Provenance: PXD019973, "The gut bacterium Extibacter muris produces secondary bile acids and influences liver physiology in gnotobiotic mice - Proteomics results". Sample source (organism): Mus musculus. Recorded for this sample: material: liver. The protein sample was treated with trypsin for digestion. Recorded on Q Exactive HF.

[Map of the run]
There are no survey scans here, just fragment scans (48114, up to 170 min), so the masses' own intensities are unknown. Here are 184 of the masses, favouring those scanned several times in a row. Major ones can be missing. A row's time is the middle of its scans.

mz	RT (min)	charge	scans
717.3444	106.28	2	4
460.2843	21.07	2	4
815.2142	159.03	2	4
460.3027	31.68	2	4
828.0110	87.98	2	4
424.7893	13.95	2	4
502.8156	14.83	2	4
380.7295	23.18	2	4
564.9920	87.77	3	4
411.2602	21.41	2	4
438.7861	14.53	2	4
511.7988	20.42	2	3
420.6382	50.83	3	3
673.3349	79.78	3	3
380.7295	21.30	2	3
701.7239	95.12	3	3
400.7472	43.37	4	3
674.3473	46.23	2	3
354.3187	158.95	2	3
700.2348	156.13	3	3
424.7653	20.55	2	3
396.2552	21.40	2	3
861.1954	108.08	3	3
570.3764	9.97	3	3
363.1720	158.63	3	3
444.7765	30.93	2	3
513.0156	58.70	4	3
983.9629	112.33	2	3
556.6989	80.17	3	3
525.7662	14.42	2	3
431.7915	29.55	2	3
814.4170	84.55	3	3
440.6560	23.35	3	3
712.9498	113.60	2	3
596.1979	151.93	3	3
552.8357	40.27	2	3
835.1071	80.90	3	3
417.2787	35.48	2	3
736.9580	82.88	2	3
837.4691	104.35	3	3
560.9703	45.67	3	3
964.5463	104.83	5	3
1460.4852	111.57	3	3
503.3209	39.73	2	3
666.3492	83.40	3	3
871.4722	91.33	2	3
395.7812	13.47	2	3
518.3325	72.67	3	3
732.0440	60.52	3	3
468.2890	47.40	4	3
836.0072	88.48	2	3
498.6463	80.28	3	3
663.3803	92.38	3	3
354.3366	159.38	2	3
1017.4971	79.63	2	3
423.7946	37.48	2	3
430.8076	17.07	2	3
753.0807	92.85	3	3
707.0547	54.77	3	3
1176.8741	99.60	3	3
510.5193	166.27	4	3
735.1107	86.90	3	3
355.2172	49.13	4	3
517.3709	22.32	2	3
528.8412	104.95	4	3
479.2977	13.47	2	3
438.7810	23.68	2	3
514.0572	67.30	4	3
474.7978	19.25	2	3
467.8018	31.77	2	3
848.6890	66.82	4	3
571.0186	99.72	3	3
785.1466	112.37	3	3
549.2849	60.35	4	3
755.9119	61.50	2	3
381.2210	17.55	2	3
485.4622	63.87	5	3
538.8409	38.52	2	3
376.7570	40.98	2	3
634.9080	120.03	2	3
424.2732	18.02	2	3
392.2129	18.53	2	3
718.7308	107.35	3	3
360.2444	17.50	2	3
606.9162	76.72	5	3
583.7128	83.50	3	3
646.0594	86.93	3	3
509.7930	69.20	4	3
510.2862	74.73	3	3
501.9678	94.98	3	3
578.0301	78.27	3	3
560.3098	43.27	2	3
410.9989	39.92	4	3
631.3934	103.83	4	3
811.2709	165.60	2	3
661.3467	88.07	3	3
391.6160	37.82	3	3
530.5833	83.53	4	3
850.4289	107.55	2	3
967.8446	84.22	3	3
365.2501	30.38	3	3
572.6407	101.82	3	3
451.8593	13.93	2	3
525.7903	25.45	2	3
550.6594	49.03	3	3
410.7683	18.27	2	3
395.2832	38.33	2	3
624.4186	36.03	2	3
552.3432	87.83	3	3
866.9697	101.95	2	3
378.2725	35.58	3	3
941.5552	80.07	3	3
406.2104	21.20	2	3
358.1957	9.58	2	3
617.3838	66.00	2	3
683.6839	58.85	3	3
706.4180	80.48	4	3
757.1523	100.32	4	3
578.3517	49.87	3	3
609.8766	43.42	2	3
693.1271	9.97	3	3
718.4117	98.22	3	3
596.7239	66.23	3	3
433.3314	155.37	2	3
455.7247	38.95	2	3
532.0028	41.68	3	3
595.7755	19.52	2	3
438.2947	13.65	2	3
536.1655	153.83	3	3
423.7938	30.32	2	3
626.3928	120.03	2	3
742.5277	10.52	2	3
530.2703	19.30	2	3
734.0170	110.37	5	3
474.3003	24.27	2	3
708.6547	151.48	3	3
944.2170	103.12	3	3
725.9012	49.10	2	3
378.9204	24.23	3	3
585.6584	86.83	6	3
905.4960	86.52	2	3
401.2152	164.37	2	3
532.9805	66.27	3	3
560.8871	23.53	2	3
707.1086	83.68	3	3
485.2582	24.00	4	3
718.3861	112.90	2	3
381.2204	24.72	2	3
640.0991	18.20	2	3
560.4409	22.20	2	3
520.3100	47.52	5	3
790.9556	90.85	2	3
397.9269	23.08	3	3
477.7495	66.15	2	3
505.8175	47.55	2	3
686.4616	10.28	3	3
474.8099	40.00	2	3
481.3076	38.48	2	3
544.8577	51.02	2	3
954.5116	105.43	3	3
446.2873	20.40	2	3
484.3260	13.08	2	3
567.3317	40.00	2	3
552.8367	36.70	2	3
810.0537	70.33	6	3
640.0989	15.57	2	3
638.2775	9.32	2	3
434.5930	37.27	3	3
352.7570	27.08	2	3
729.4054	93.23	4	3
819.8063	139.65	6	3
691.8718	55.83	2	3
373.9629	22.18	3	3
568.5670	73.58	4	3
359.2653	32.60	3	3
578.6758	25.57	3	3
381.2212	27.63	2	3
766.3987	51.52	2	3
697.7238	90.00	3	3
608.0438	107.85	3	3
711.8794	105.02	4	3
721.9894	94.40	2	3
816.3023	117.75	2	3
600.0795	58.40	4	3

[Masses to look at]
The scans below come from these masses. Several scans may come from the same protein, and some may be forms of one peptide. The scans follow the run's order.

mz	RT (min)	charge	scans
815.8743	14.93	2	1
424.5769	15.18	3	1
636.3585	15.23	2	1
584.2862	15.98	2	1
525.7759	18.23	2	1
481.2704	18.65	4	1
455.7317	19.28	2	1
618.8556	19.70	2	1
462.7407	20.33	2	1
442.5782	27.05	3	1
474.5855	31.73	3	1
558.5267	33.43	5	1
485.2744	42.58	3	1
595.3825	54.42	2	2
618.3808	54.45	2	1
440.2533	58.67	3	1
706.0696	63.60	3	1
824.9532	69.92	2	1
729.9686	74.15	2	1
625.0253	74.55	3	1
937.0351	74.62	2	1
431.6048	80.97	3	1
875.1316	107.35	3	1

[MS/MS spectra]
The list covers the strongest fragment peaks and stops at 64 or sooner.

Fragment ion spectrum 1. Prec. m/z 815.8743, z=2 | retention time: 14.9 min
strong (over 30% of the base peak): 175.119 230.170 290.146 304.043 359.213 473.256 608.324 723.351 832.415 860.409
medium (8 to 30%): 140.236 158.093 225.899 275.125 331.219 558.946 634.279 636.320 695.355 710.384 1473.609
Assigned peaks:
  158.093 y1-NH3
  175.119 y1
  230.170 whole tag
  275.125 int(HH)
  290.146 y2
  331.219 a1
  359.213 b1
  473.256 b2
  608.324 a3
  634.279 y5
  636.320 b3
  695.355 a4
  723.351 b4
  832.415 a5
  860.409 b5
Candidates: {"(tmt)-ENYSHHTQDDR": "99%"}

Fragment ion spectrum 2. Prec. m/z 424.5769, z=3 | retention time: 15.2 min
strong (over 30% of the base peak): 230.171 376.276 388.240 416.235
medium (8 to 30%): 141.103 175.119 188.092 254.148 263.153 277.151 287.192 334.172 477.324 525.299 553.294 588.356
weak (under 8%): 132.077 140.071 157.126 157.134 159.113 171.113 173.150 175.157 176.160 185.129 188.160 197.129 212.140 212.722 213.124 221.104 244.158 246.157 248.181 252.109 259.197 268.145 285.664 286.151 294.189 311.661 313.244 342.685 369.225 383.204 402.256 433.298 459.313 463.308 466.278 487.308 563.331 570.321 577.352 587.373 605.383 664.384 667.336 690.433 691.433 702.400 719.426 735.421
Assigned peaks:
  230.171 whole tag
  252.109 int(HN)
  259.197 a1
  268.145 b3-H2O++
  277.151 b3++
  287.192 b1
  294.189 y3-H2O++
  334.172 b4++
  376.276 y1
  388.240 a2
  416.235 b2
  459.313 y2-H2O
  477.324 y2
  525.299 a3
  553.294 b3
  587.373 y3-H2O
  588.356 y3-NH3
  605.383 y3
  667.336 b4
  702.400 y4-NH3
  719.426 y4
Candidates: {"(tmt)-GEHNQTK(tmt)": "99%"}

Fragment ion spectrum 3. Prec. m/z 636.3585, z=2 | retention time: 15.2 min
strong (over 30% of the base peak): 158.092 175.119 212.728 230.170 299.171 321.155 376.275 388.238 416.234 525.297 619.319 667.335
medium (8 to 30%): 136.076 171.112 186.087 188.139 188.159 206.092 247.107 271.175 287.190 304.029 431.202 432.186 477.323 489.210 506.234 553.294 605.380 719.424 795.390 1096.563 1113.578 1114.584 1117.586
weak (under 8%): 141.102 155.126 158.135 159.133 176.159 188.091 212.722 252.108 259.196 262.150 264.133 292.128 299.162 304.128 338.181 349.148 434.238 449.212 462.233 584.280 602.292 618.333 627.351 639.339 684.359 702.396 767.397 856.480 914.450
The same neutral mass as scan 2, in a different charge state and at about the same time. The peaks in common include scan 2's b1, b2, b3, b4, y1, y2, y3 and y4.
Assigned peaks:
  230.170 whole tag
  259.196 a1
  287.190 b1
  376.275 y1
  388.238 a2
  416.234 b2
  477.323 y2
  525.297 a3
  553.294 b3
  605.380 y3
  627.351 precursor-H2O++
  639.339 a4
  667.335 b4
  702.396 y4-NH3
  719.424 y4
  767.397 a5
  795.390 b5
  856.480 y5
Candidates: {"(tmt)-GEHNQTK(tmt)": "99%"}

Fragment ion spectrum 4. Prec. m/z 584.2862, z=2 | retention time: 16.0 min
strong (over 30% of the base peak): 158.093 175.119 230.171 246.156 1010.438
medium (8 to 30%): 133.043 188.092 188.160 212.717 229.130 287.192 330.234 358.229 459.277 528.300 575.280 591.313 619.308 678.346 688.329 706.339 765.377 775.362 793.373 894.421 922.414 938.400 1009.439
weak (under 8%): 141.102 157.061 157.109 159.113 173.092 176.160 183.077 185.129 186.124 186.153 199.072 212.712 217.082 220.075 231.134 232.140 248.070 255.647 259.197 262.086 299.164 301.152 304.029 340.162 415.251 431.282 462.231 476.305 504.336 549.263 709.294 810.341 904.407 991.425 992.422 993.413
Assigned peaks:
  133.043 C(cam) immonium
  157.109 y1-H2O
  158.093 y1-NH3
  173.092 int(AT)
  175.119 y1
  199.072 int(SE-H2O)
  217.082 int(SE)
  220.075 int(C(cam)S-CO)
  229.130 y2-NH3
  230.171 whole tag
  246.156 y2
  248.070 int(C(cam)S)
  259.197 a1
  262.086 int(TC(cam))
  287.192 b1
  330.234 a2
  358.229 b2
  431.282 a3
  459.277 b3
  462.231 y4
  549.263 y5
  575.280 precursor-H2O++
  591.313 a4
  619.308 b4
  678.346 a5
  688.329 b5-H2O
  706.339 b5
  709.294 y6
  765.377 a6
  775.362 b6-H2O
  793.373 b6
  810.341 y7
  894.421 a7
  904.407 b7-H2O
  922.414 b7
Candidates: {"(tmt)-GATC(cam)SSEAR": "99%"}

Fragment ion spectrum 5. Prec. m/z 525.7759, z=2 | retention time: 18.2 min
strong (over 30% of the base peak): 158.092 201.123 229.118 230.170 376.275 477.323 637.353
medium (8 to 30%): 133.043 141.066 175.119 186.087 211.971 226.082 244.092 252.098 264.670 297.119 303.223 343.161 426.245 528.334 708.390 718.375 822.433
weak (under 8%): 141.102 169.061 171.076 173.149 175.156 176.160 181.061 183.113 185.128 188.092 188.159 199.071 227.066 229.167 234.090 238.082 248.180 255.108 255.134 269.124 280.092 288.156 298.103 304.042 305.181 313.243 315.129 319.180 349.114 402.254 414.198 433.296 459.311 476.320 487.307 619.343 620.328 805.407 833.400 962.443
Assigned peaks:
  133.043 C(cam) immonium
  158.092 int(NA-CO)
  186.087 int(NA)
  201.123 a2
  226.082 int(EN-H2O)
  229.118 b2
  230.170 whole tag
  244.092 int(EN)
  297.119 int(ENA-H2O)
  315.129 int(ENA)
  343.161 b3
  376.275 y1
  414.198 b4
  459.311 y2-H2O
  477.323 y2
  619.343 y3-H2O
  620.328 y3-NH3
  637.353 y3
  708.390 y4
  805.407 y5-NH3
  822.433 y5
Candidates: {"VENAC(cam)TK(tmt)": "98%"}

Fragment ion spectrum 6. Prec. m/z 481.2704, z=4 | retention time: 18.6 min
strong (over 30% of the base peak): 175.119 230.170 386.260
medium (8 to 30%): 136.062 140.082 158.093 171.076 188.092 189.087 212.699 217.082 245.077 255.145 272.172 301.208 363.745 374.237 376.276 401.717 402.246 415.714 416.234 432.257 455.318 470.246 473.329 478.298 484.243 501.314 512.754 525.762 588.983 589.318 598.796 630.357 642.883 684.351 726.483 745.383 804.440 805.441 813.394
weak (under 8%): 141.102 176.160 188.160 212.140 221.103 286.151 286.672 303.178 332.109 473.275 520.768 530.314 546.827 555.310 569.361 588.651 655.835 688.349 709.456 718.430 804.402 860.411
Assigned peaks:
  158.093 y1-NH3
  175.119 y1
  230.170 whole tag
  255.145 y2-NH3
  272.172 y2
  286.672 b3++
  301.208 b1
  363.745 y4++
  415.714 b5++
  416.234 b2
  478.298 y6++
  484.243 b6++
  525.762 b7-H2O++
  546.827 y7++
  555.310 b3-NH3
  598.796 b8++
  684.351 b4-NH3
  709.456 y4-NH3
  726.483 y4
  813.394 b5-NH3
Candidates: {"(tmt)-ADREEHTQPK(tmt)PR": "99%"}

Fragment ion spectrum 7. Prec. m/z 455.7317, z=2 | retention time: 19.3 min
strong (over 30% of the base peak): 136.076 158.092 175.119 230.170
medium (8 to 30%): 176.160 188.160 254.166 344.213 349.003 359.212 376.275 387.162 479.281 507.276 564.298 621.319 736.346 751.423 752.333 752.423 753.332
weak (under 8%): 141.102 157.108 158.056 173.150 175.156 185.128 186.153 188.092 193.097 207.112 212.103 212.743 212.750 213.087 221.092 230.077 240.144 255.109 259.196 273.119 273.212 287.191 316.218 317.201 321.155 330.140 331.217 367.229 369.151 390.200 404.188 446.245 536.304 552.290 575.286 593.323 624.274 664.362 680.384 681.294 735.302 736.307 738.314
Assigned peaks:
  136.076 Y immonium
  157.108 y1-H2O
  158.092 y1-NH3
  175.119 y1
  193.097 int(GY-CO)
  221.092 int(GY)
  230.077 int(GGD)
  230.170 whole tag
  259.196 a1
  273.119 y2-NH3
  287.191 b1
  316.218 a2
  330.140 y3-NH3
  344.213 b2
  387.162 y4-NH3
  404.188 y4
  479.281 a3
  507.276 b3
  536.304 a4
  564.298 b4
  593.323 a5
  621.319 b5
  624.274 y6
  736.346 b6
Candidates: {"(tmt)-GGYGGDR": "99%"}

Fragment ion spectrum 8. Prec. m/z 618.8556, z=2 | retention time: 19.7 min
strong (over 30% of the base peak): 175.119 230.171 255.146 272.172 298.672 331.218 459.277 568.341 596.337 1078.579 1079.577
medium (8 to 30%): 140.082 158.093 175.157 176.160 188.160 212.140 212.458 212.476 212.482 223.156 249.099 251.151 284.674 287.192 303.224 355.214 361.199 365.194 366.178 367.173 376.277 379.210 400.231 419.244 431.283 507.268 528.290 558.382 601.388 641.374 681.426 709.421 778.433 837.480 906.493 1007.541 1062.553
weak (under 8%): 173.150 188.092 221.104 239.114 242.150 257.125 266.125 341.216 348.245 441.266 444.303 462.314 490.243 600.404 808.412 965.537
Assigned peaks:
  158.093 y1-NH3
  175.119 y1
  223.156 int(HI-CO)
  230.171 whole tag
  242.150 int(IQ)
  251.151 int(HI)
  255.146 y2-NH3
  257.125 int(QQ)
  266.125 int(QH)
  272.172 y2
  303.224 a1
  331.218 b1
  355.214 b4++
  379.210 int(QHI)
  400.231 y3
  419.244 b5++
  431.283 a2
  441.266 b2-H2O
  459.277 b2
  507.268 int(QHIQ)
  528.290 y4
  568.341 a3
  596.337 b3
  641.374 y5
  681.426 a4
  709.421 b4
  778.433 y6
  837.480 b5
  906.493 y7
  965.537 b6
Candidates: {"(tmt)-TQHIQQPR": "99%"}

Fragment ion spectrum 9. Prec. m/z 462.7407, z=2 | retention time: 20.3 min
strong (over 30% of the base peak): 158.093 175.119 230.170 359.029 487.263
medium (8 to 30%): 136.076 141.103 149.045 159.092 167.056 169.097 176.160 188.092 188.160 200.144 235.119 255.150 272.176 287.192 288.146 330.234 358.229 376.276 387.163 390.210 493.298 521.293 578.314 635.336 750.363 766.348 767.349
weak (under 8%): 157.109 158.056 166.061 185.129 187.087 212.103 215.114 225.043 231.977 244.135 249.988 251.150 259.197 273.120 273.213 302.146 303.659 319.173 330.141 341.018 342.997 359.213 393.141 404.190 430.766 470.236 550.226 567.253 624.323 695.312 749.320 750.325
Assigned peaks:
  136.076 Y immonium
  157.109 y1-H2O
  158.093 y1-NH3
  175.119 y1
  230.170 whole tag
  259.197 a1
  273.120 y2-NH3
  287.192 b1
  330.141 y3-NH3
  330.234 a2
  358.229 b2
  387.163 y4-NH3
  393.141 int(YGGD)
  404.190 y4
  493.298 a3
  521.293 b3
  550.226 y5-NH3
  567.253 y5
  578.314 b4
  635.336 b5
  750.363 b6
Candidates: {"(tmt)-GAYGGDR": "99%"}

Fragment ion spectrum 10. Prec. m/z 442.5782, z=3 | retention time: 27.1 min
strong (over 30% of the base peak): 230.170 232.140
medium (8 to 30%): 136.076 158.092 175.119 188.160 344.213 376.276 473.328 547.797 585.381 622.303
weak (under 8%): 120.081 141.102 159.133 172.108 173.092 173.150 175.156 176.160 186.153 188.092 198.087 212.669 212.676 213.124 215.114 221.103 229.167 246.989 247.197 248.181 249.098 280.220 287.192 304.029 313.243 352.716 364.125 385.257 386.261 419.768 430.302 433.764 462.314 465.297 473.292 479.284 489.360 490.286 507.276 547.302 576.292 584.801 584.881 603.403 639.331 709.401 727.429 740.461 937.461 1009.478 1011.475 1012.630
Assigned peaks:
  136.076 Y immonium
  158.092 y1-NH3
  175.119 y1
  215.114 y2-NH3
  230.170 whole tag
  232.140 y2
  287.192 b1
  344.213 b2
  352.716 y4++
  479.284 a3
  490.286 b5++
  507.276 b3
  547.797 b6++
  622.303 b4
Candidates: {"(tmt)-GGYDK(tmt)DGR": "99%"}

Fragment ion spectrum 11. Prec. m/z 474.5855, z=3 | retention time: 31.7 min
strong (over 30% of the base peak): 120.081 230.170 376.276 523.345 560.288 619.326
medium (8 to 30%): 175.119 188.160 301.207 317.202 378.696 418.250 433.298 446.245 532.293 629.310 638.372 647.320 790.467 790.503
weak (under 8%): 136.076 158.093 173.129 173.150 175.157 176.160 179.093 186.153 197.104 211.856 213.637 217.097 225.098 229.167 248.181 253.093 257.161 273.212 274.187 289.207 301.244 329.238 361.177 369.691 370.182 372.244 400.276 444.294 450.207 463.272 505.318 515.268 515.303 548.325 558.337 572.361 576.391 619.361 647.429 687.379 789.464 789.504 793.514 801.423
Assigned peaks:
  120.081 F immonium
  197.104 int(SH-CO)
  225.098 int(SH)
  230.170 whole tag
  253.093 int(HD)
  289.207 a1
  317.202 b1
  376.276 y1
  418.250 a2
  446.245 b2
  450.207 b6++
  523.345 y2
  532.293 a3
  560.288 b3
  619.326 a4
  629.310 b4-H2O
  638.372 y3
  647.320 b4
Candidates: {"(tmt)-SENSHDFK(tmt)": "99%"}

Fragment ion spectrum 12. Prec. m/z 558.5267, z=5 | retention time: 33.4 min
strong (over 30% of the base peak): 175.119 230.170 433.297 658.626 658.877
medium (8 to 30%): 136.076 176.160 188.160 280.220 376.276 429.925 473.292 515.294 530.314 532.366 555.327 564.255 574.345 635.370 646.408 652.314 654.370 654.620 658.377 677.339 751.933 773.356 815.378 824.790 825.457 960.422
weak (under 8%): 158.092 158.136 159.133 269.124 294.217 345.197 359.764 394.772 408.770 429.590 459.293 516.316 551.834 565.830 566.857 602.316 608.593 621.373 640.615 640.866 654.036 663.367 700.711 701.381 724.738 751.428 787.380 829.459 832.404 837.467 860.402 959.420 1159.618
Assigned peaks:
  230.170 whole tag
  294.217 b1++
  376.276 y1
  408.770 b3++
  429.590 b7+++
  433.297 y2
  473.292 b4++
  530.314 b5++
  532.366 y3
  565.830 b6++
  566.857 y6++
  635.370 b7-NH3++
  646.408 y4
  751.933 y10++
Candidates: {"(tmt)-K(tmt)QTENARPSGEK(tmt)ENVGK(tmt)": "99%"}

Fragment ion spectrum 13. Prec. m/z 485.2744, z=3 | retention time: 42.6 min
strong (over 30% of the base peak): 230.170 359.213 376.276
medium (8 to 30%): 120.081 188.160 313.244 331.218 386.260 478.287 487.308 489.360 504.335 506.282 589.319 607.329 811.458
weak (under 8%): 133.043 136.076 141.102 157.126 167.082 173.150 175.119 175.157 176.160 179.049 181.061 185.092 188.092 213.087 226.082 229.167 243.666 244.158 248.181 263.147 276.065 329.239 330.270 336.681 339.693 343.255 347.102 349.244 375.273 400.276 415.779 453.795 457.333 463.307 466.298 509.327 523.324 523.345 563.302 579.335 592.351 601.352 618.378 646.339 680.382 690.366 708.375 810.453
Assigned peaks:
  120.081 F immonium
  230.170 whole tag
  244.158 y2-NH3++
  331.218 a1
  359.213 b1
  376.276 y1
  478.287 a2
  487.308 y2-NH3
  504.335 y2
  506.282 b2
  579.335 a3
  589.319 b3-H2O
  601.352 y3-NH3
  607.329 b3
  618.378 y3
  680.382 a4
  690.366 b4-H2O
  708.375 b4
Candidates: {"(tmt)-EFTTQNQK(tmt)": "99%"}

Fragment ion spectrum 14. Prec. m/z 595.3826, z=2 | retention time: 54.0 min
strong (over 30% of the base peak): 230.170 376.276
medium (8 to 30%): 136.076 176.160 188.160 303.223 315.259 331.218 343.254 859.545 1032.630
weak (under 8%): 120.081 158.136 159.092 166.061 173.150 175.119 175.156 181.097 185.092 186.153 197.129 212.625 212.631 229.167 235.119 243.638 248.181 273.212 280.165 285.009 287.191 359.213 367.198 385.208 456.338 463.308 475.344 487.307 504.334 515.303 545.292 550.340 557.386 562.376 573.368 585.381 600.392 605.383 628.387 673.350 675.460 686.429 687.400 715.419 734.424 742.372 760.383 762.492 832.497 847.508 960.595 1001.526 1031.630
Assigned peaks:
  230.170 whole tag
  303.223 a1
  331.218 b1
  376.276 y1
  385.208 int(PSLS)
  475.344 y2
  487.307 a3
  515.303 b3
  562.376 y3
  600.392 a4
  628.387 b4
  675.460 y4
  715.419 b5
  762.492 y5
  859.545 y6
Candidates: {"(tmt)-TPSLSVK(tmt)": "99%"}
Apparently also in the isolation window: (tmt)-EWQSLAGPHSSK(tmt) [z=3] - y2 463.308, b2 545.292, y3 550.340, b3 673.350, y4 687.400, b4 760.383, b7 1001.526

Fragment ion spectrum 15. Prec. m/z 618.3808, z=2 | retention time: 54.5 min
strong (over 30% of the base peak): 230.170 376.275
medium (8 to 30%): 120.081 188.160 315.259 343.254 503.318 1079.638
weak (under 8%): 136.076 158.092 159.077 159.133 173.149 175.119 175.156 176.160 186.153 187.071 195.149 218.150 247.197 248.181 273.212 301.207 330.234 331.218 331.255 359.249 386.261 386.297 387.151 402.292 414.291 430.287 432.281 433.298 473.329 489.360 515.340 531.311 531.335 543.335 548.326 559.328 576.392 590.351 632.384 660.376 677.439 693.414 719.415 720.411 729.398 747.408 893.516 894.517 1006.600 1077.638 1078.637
Assigned peaks:
  230.170 whole tag
  315.259 a1
  343.254 b1
  359.249 y1-NH3
  376.275 y1
  402.292 a2
  430.287 b2
  489.360 y2
  531.335 a3
  559.328 b3
  576.392 y3
  632.384 a4
  660.376 b4
  677.439 y4
  719.415 a5
  729.398 b5-H2O
  747.408 b5
  893.516 y6
  894.517 y6 isotope
Candidates: {"(tmt)-LSETSIK(tmt)": "90%"}

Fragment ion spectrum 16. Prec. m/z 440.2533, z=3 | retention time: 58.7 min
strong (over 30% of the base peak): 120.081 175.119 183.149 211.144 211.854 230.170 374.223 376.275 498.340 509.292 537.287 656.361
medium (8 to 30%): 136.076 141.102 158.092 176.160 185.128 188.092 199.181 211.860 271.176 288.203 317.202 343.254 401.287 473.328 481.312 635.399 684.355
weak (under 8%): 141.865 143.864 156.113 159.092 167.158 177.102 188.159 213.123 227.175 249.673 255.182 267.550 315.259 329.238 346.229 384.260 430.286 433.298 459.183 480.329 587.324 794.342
Assigned peaks:
  120.081 F immonium
  136.076 Y immonium
  158.092 y1-NH3
  175.119 y1
  183.149 int(PL-CO)
  199.181 int(LL-CO)
  211.144 int(PL)
  227.175 int(LL)
  230.170 whole tag
  249.673 y4++
  271.176 y2-NH3
  288.203 y2
  317.202 b1
  346.229 a2
  374.223 b2
  384.260 y3-NH3
  401.287 y3
  480.329 y4-H2O
  481.312 y4-NH3
  498.340 y4
  509.292 a3
  537.287 b3
  635.399 y5
  656.361 a4
  684.355 b4
Candidates: {"(tmt)-SGYFHPLLR": "99%"}

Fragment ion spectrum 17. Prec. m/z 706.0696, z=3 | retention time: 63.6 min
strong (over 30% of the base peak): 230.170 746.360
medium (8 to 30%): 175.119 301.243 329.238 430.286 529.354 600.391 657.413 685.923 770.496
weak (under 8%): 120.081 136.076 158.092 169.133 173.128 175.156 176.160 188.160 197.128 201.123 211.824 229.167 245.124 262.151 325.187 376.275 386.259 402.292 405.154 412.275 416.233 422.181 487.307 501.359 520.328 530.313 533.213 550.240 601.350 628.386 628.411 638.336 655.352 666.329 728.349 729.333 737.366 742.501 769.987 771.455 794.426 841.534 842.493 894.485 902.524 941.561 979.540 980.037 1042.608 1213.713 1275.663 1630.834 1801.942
Assigned peaks:
  158.092 y1-NH3
  169.133 int(PV-CO)
  173.128 int(TV-CO)
  175.119 y1
  197.128 int(PV)
  201.123 int(TV)
  230.170 whole tag
  245.124 y2-NH3
  262.151 y2
  301.243 a1
  325.187 int(PVQ)
  329.238 b1
  402.292 a2
  405.154 y3-NH3
  412.275 b2-H2O
  422.181 y3
  430.286 b2
  501.359 a3
  529.354 b3
  530.313 int(GK(tmt)D)
  533.213 y4-NH3
  550.240 y4
  600.391 b4
  601.350 int(AGK(tmt)D)
  628.411 b9++
  638.336 y9++
  657.413 b5
  685.923 b10++
  728.349 y6-H2O
  729.333 y6-NH3
  742.501 a6
  746.360 y6
  770.496 b6
  794.426 y13++
  841.534 b7
  894.485 y15++
  1275.663 y9
Candidates: {"(tmt)-VTVAGLAGK(tmt)DPVQC(cam)SR": "99%"}

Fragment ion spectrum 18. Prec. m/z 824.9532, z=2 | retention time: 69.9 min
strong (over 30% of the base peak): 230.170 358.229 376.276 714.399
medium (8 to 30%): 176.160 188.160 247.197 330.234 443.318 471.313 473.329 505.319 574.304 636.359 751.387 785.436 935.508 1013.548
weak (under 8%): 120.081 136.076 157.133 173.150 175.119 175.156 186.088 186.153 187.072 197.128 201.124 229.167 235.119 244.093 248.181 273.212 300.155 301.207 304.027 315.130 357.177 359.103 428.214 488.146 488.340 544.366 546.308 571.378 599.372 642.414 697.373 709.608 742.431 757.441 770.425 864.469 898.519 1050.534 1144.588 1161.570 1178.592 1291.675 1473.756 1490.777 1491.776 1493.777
Assigned peaks:
  187.072 int(DA)
  230.170 whole tag
  244.093 int(QD)
  300.155 int(DAI)
  315.130 int(QDA)
  330.234 a1
  357.177 int(IQD)
  358.229 b1
  376.276 y1
  428.214 int(IQDA)
  443.318 a2
  471.313 b2
  505.319 y2
  571.378 a3
  599.372 b3
  636.359 y3
  697.373 b4-NH3
  714.399 b4
  751.387 y4
  757.441 a5
  785.436 b5
  864.469 y5
  898.519 b6
  935.508 y6
  1013.548 b7
  1050.534 y7
  1144.588 b8
  1161.570 y8-NH3
  1178.592 y8
  1291.675 y9
Candidates: {"(tmt)-QIQDAIDMEK(tmt)": "99%"}

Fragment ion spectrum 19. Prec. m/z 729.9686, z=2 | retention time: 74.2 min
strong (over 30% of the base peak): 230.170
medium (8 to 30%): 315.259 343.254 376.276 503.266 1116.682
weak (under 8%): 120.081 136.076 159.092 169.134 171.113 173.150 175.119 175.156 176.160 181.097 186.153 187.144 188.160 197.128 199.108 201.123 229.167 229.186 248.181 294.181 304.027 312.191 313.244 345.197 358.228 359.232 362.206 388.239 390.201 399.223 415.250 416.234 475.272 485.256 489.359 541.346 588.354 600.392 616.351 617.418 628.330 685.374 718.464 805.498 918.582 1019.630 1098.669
Assigned peaks:
  230.170 whole tag
  294.181 int(PTI-H2O)
  312.191 int(PTI)
  315.259 a1
  343.254 b1
  376.276 y1
  399.223 int(PTIS)
  489.359 y2
  600.392 y3-NH3
  617.418 y3
  628.330 int(PTISTQ)
  718.464 y4
  805.498 y5
  918.582 y6
  1019.630 y7
  1098.669 y8-H2O
  1116.682 y8
Candidates: {"(tmt)-IPTISTQLK(tmt)": "99%"}

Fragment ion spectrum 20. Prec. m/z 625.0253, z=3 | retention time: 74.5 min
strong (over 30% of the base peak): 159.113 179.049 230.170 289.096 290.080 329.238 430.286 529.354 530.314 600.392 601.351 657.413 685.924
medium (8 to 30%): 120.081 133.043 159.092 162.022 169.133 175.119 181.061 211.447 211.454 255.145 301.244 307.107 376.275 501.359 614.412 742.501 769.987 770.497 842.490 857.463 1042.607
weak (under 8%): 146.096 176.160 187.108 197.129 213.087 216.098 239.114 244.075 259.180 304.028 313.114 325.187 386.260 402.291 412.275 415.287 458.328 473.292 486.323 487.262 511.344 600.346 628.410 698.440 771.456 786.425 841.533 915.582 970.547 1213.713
Relative to scan 17, this peptide measures about 243.13 Da lighter. The peaks in common include that scan's b2, b3, b4, b5, b6, b7, b9++ and b10++. Shifted by that mass: that scan's y3 to 179.049 (y1 here), y4 to 307.107 (y2 here).
Assigned peaks:
  133.043 C(cam) immonium
  169.133 int(PV-CO)
  179.049 y1
  197.129 int(PV)
  213.087 int(DP)
  230.170 whole tag
  289.096 y2-H2O
  290.080 y2-NH3
  301.244 a1
  307.107 y2
  325.187 int(PVQ)
  329.238 b1
  402.291 a2
  412.275 b2-H2O
  415.287 int(GK(tmt))
  430.286 b2
  473.292 int(K(tmt)D)
  486.323 int(AGK(tmt))
  501.359 a3
  511.344 b3-H2O
  529.354 b3
  530.314 int(GK(tmt)D)
  600.392 b4
  601.351 int(AGK(tmt)D)
  628.410 b9++
  657.413 b5
  685.924 b10++
  742.501 a6
  770.497 b6
  841.533 b7
Candidates: {"(tmt)-VTVAGLAGK(tmt)DPVQC(cam)": "99%"}

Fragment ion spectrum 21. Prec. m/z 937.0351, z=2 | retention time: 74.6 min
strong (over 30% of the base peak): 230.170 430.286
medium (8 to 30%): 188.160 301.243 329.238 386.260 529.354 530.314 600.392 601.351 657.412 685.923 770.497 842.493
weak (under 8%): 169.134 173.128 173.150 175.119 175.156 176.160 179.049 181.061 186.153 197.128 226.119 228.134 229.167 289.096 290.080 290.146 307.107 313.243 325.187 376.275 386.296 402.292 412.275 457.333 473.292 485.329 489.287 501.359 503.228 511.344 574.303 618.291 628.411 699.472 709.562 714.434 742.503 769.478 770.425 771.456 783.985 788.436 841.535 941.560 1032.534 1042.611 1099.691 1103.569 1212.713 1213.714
Same neutral mass as scan 20, in a different charge state and at about the same time. The peaks in common include scan 20's b4, b5, b6, b7, b9++, b10++, y1 and y2.
Assigned peaks:
  169.134 int(PV-CO)
  179.049 y1
  197.128 int(PV)
  228.134 int(VQ)
  230.170 whole tag
  289.096 y2-H2O
  290.080 y2-NH3
  301.243 a1
  307.107 y2
  325.187 int(PVQ)
  329.238 b1
  402.292 a2
  412.275 b2-H2O
  430.286 b2
  473.292 int(K(tmt)D)
  501.359 a3
  503.228 y4
  511.344 b3-H2O
  529.354 b3
  530.314 int(GK(tmt)D)
  600.392 b4
  601.351 int(AGK(tmt)D)
  628.411 b9++
  657.412 b5
  685.923 b10++
  742.503 a6
  770.497 b6
  783.985 b12++
  841.535 b7
  1032.534 y7
  1103.569 y8
Candidates: {"(tmt)-VTVAGLAGK(tmt)DPVQC(cam)": "99%"}

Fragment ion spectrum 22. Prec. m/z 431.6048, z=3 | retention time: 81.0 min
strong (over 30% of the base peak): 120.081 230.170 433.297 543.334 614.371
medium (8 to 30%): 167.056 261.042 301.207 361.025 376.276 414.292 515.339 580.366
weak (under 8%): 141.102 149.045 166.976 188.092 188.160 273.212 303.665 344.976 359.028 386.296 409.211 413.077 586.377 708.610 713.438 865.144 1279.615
Assigned peaks:
  120.081 F immonium
  230.170 whole tag
  273.212 a1
  301.207 b1
  376.276 y1
  386.296 a2
  414.292 b2
  433.297 y2
  515.339 a3
  543.334 b3
  580.366 y3
  586.377 a4
  614.371 b4
  713.438 b5
Candidates: {"(tmt)-ALEAVFGK(tmt)": "99%"}

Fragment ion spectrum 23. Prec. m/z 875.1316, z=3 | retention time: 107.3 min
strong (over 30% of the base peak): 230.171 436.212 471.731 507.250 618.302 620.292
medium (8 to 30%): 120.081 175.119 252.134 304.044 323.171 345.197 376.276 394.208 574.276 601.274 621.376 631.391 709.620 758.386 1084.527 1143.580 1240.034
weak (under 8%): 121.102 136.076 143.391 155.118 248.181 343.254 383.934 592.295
Assigned peaks:
  175.119 y1
  230.171 whole tag
  252.134 int(PPG)
  323.171 int(PPGA)
  345.197 b1
  394.208 int(PPGAA)
  592.295 a4
  601.274 y5-NH3
  618.302 y5
  620.292 b4
  1084.527 b10
  1143.580 y10
Candidates: {"(tmt)-N(deam)SGMPPGAAAIAVLPVTLDTPMNR": "90%"}

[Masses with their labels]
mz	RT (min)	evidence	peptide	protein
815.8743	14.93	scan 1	(tmt)-ENYSHHTQDDR	Taf15
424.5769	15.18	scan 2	(tmt)-GEHNQTK(tmt)	Lima1
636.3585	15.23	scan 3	(tmt)-GEHNQTK(tmt)	Lima1
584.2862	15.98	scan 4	(tmt)-GATC(cam)SSEAR	Gprin3
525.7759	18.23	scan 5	VENAC(cam)TK(tmt)	Vcl
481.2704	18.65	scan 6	(tmt)-ADREEHTQPK(tmt)PR	Lima1
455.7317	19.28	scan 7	(tmt)-GGYGGDR	Taf15
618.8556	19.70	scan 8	(tmt)-TQHIQQPR	Dap
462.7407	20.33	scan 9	(tmt)-GAYGGDR	Taf15
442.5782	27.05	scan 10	(tmt)-GGYDK(tmt)DGR	Taf15
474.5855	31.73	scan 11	(tmt)-SENSHDFK(tmt)	Lima1
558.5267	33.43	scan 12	(tmt)-K(tmt)QTENARPSGEK(tmt)ENVGK(tmt)	Lima1
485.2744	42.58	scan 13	(tmt)-EFTTQNQK(tmt)	Lima1
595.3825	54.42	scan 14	(tmt)-TPSLSVK(tmt)	Gprin3
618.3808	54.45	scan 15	(tmt)-LSETSIK(tmt)	Lima1
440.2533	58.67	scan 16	(tmt)-SGYFHPLLR	Alad
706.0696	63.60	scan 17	(tmt)-VTVAGLAGK(tmt)DPVQC(cam)SR	Park7
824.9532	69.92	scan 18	(tmt)-QIQDAIDMEK(tmt)	Atp5pb
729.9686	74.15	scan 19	(tmt)-IPTISTQLK(tmt)	Vcl
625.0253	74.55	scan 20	(tmt)-VTVAGLAGK(tmt)DPVQC(cam)	Park7
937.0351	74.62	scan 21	(tmt)-VTVAGLAGK(tmt)DPVQC(cam)	Park7
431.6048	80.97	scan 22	(tmt)-ALEAVFGK(tmt)	Rbmxl1 (or a close relative)
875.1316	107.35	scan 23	(tmt)-N(deam)SGMPPGAAAIAVLPVTLDTPMNR	Qdpr

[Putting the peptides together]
- Scans 1, 7, 9 and 10: 4 peptides of TAF15 RNA polymerase II, TATA box binding protein (TBP)-associated factor (Taf15, Q8BQ46). These scans cover residues 152-162, 186-193, 414-420 and 499-505 of its 557 residues.
- Scans 2, 3, 6, 11, 12, 13 and 15: 6 peptides of LIM domain and actin-binding protein 1 (Lima1, Q9ERG0). These scans cover residues 118-129, 145-152, 204-210, 262-268, 633-649 and 712-719 of its 753 residues.
- Scans 4 and 14: 2 peptides of G protein-regulated inducer of neurite outgrowth 3 (Gprin3, Q8BWS5). These scans cover residues 265-273 and 612-618 of its 763 residues.
- Scans 5 and 19: 2 peptides of Vinculin (Vcl, Q64727). These scans cover residues 81-87 and 988-996 of its 1066 residues.
- Scans 17, 20 and 21: 2 peptides of Parkinson disease protein 7 homolog (Park7, Q99LX0). These scans cover residues 33-48 of its 189 residues.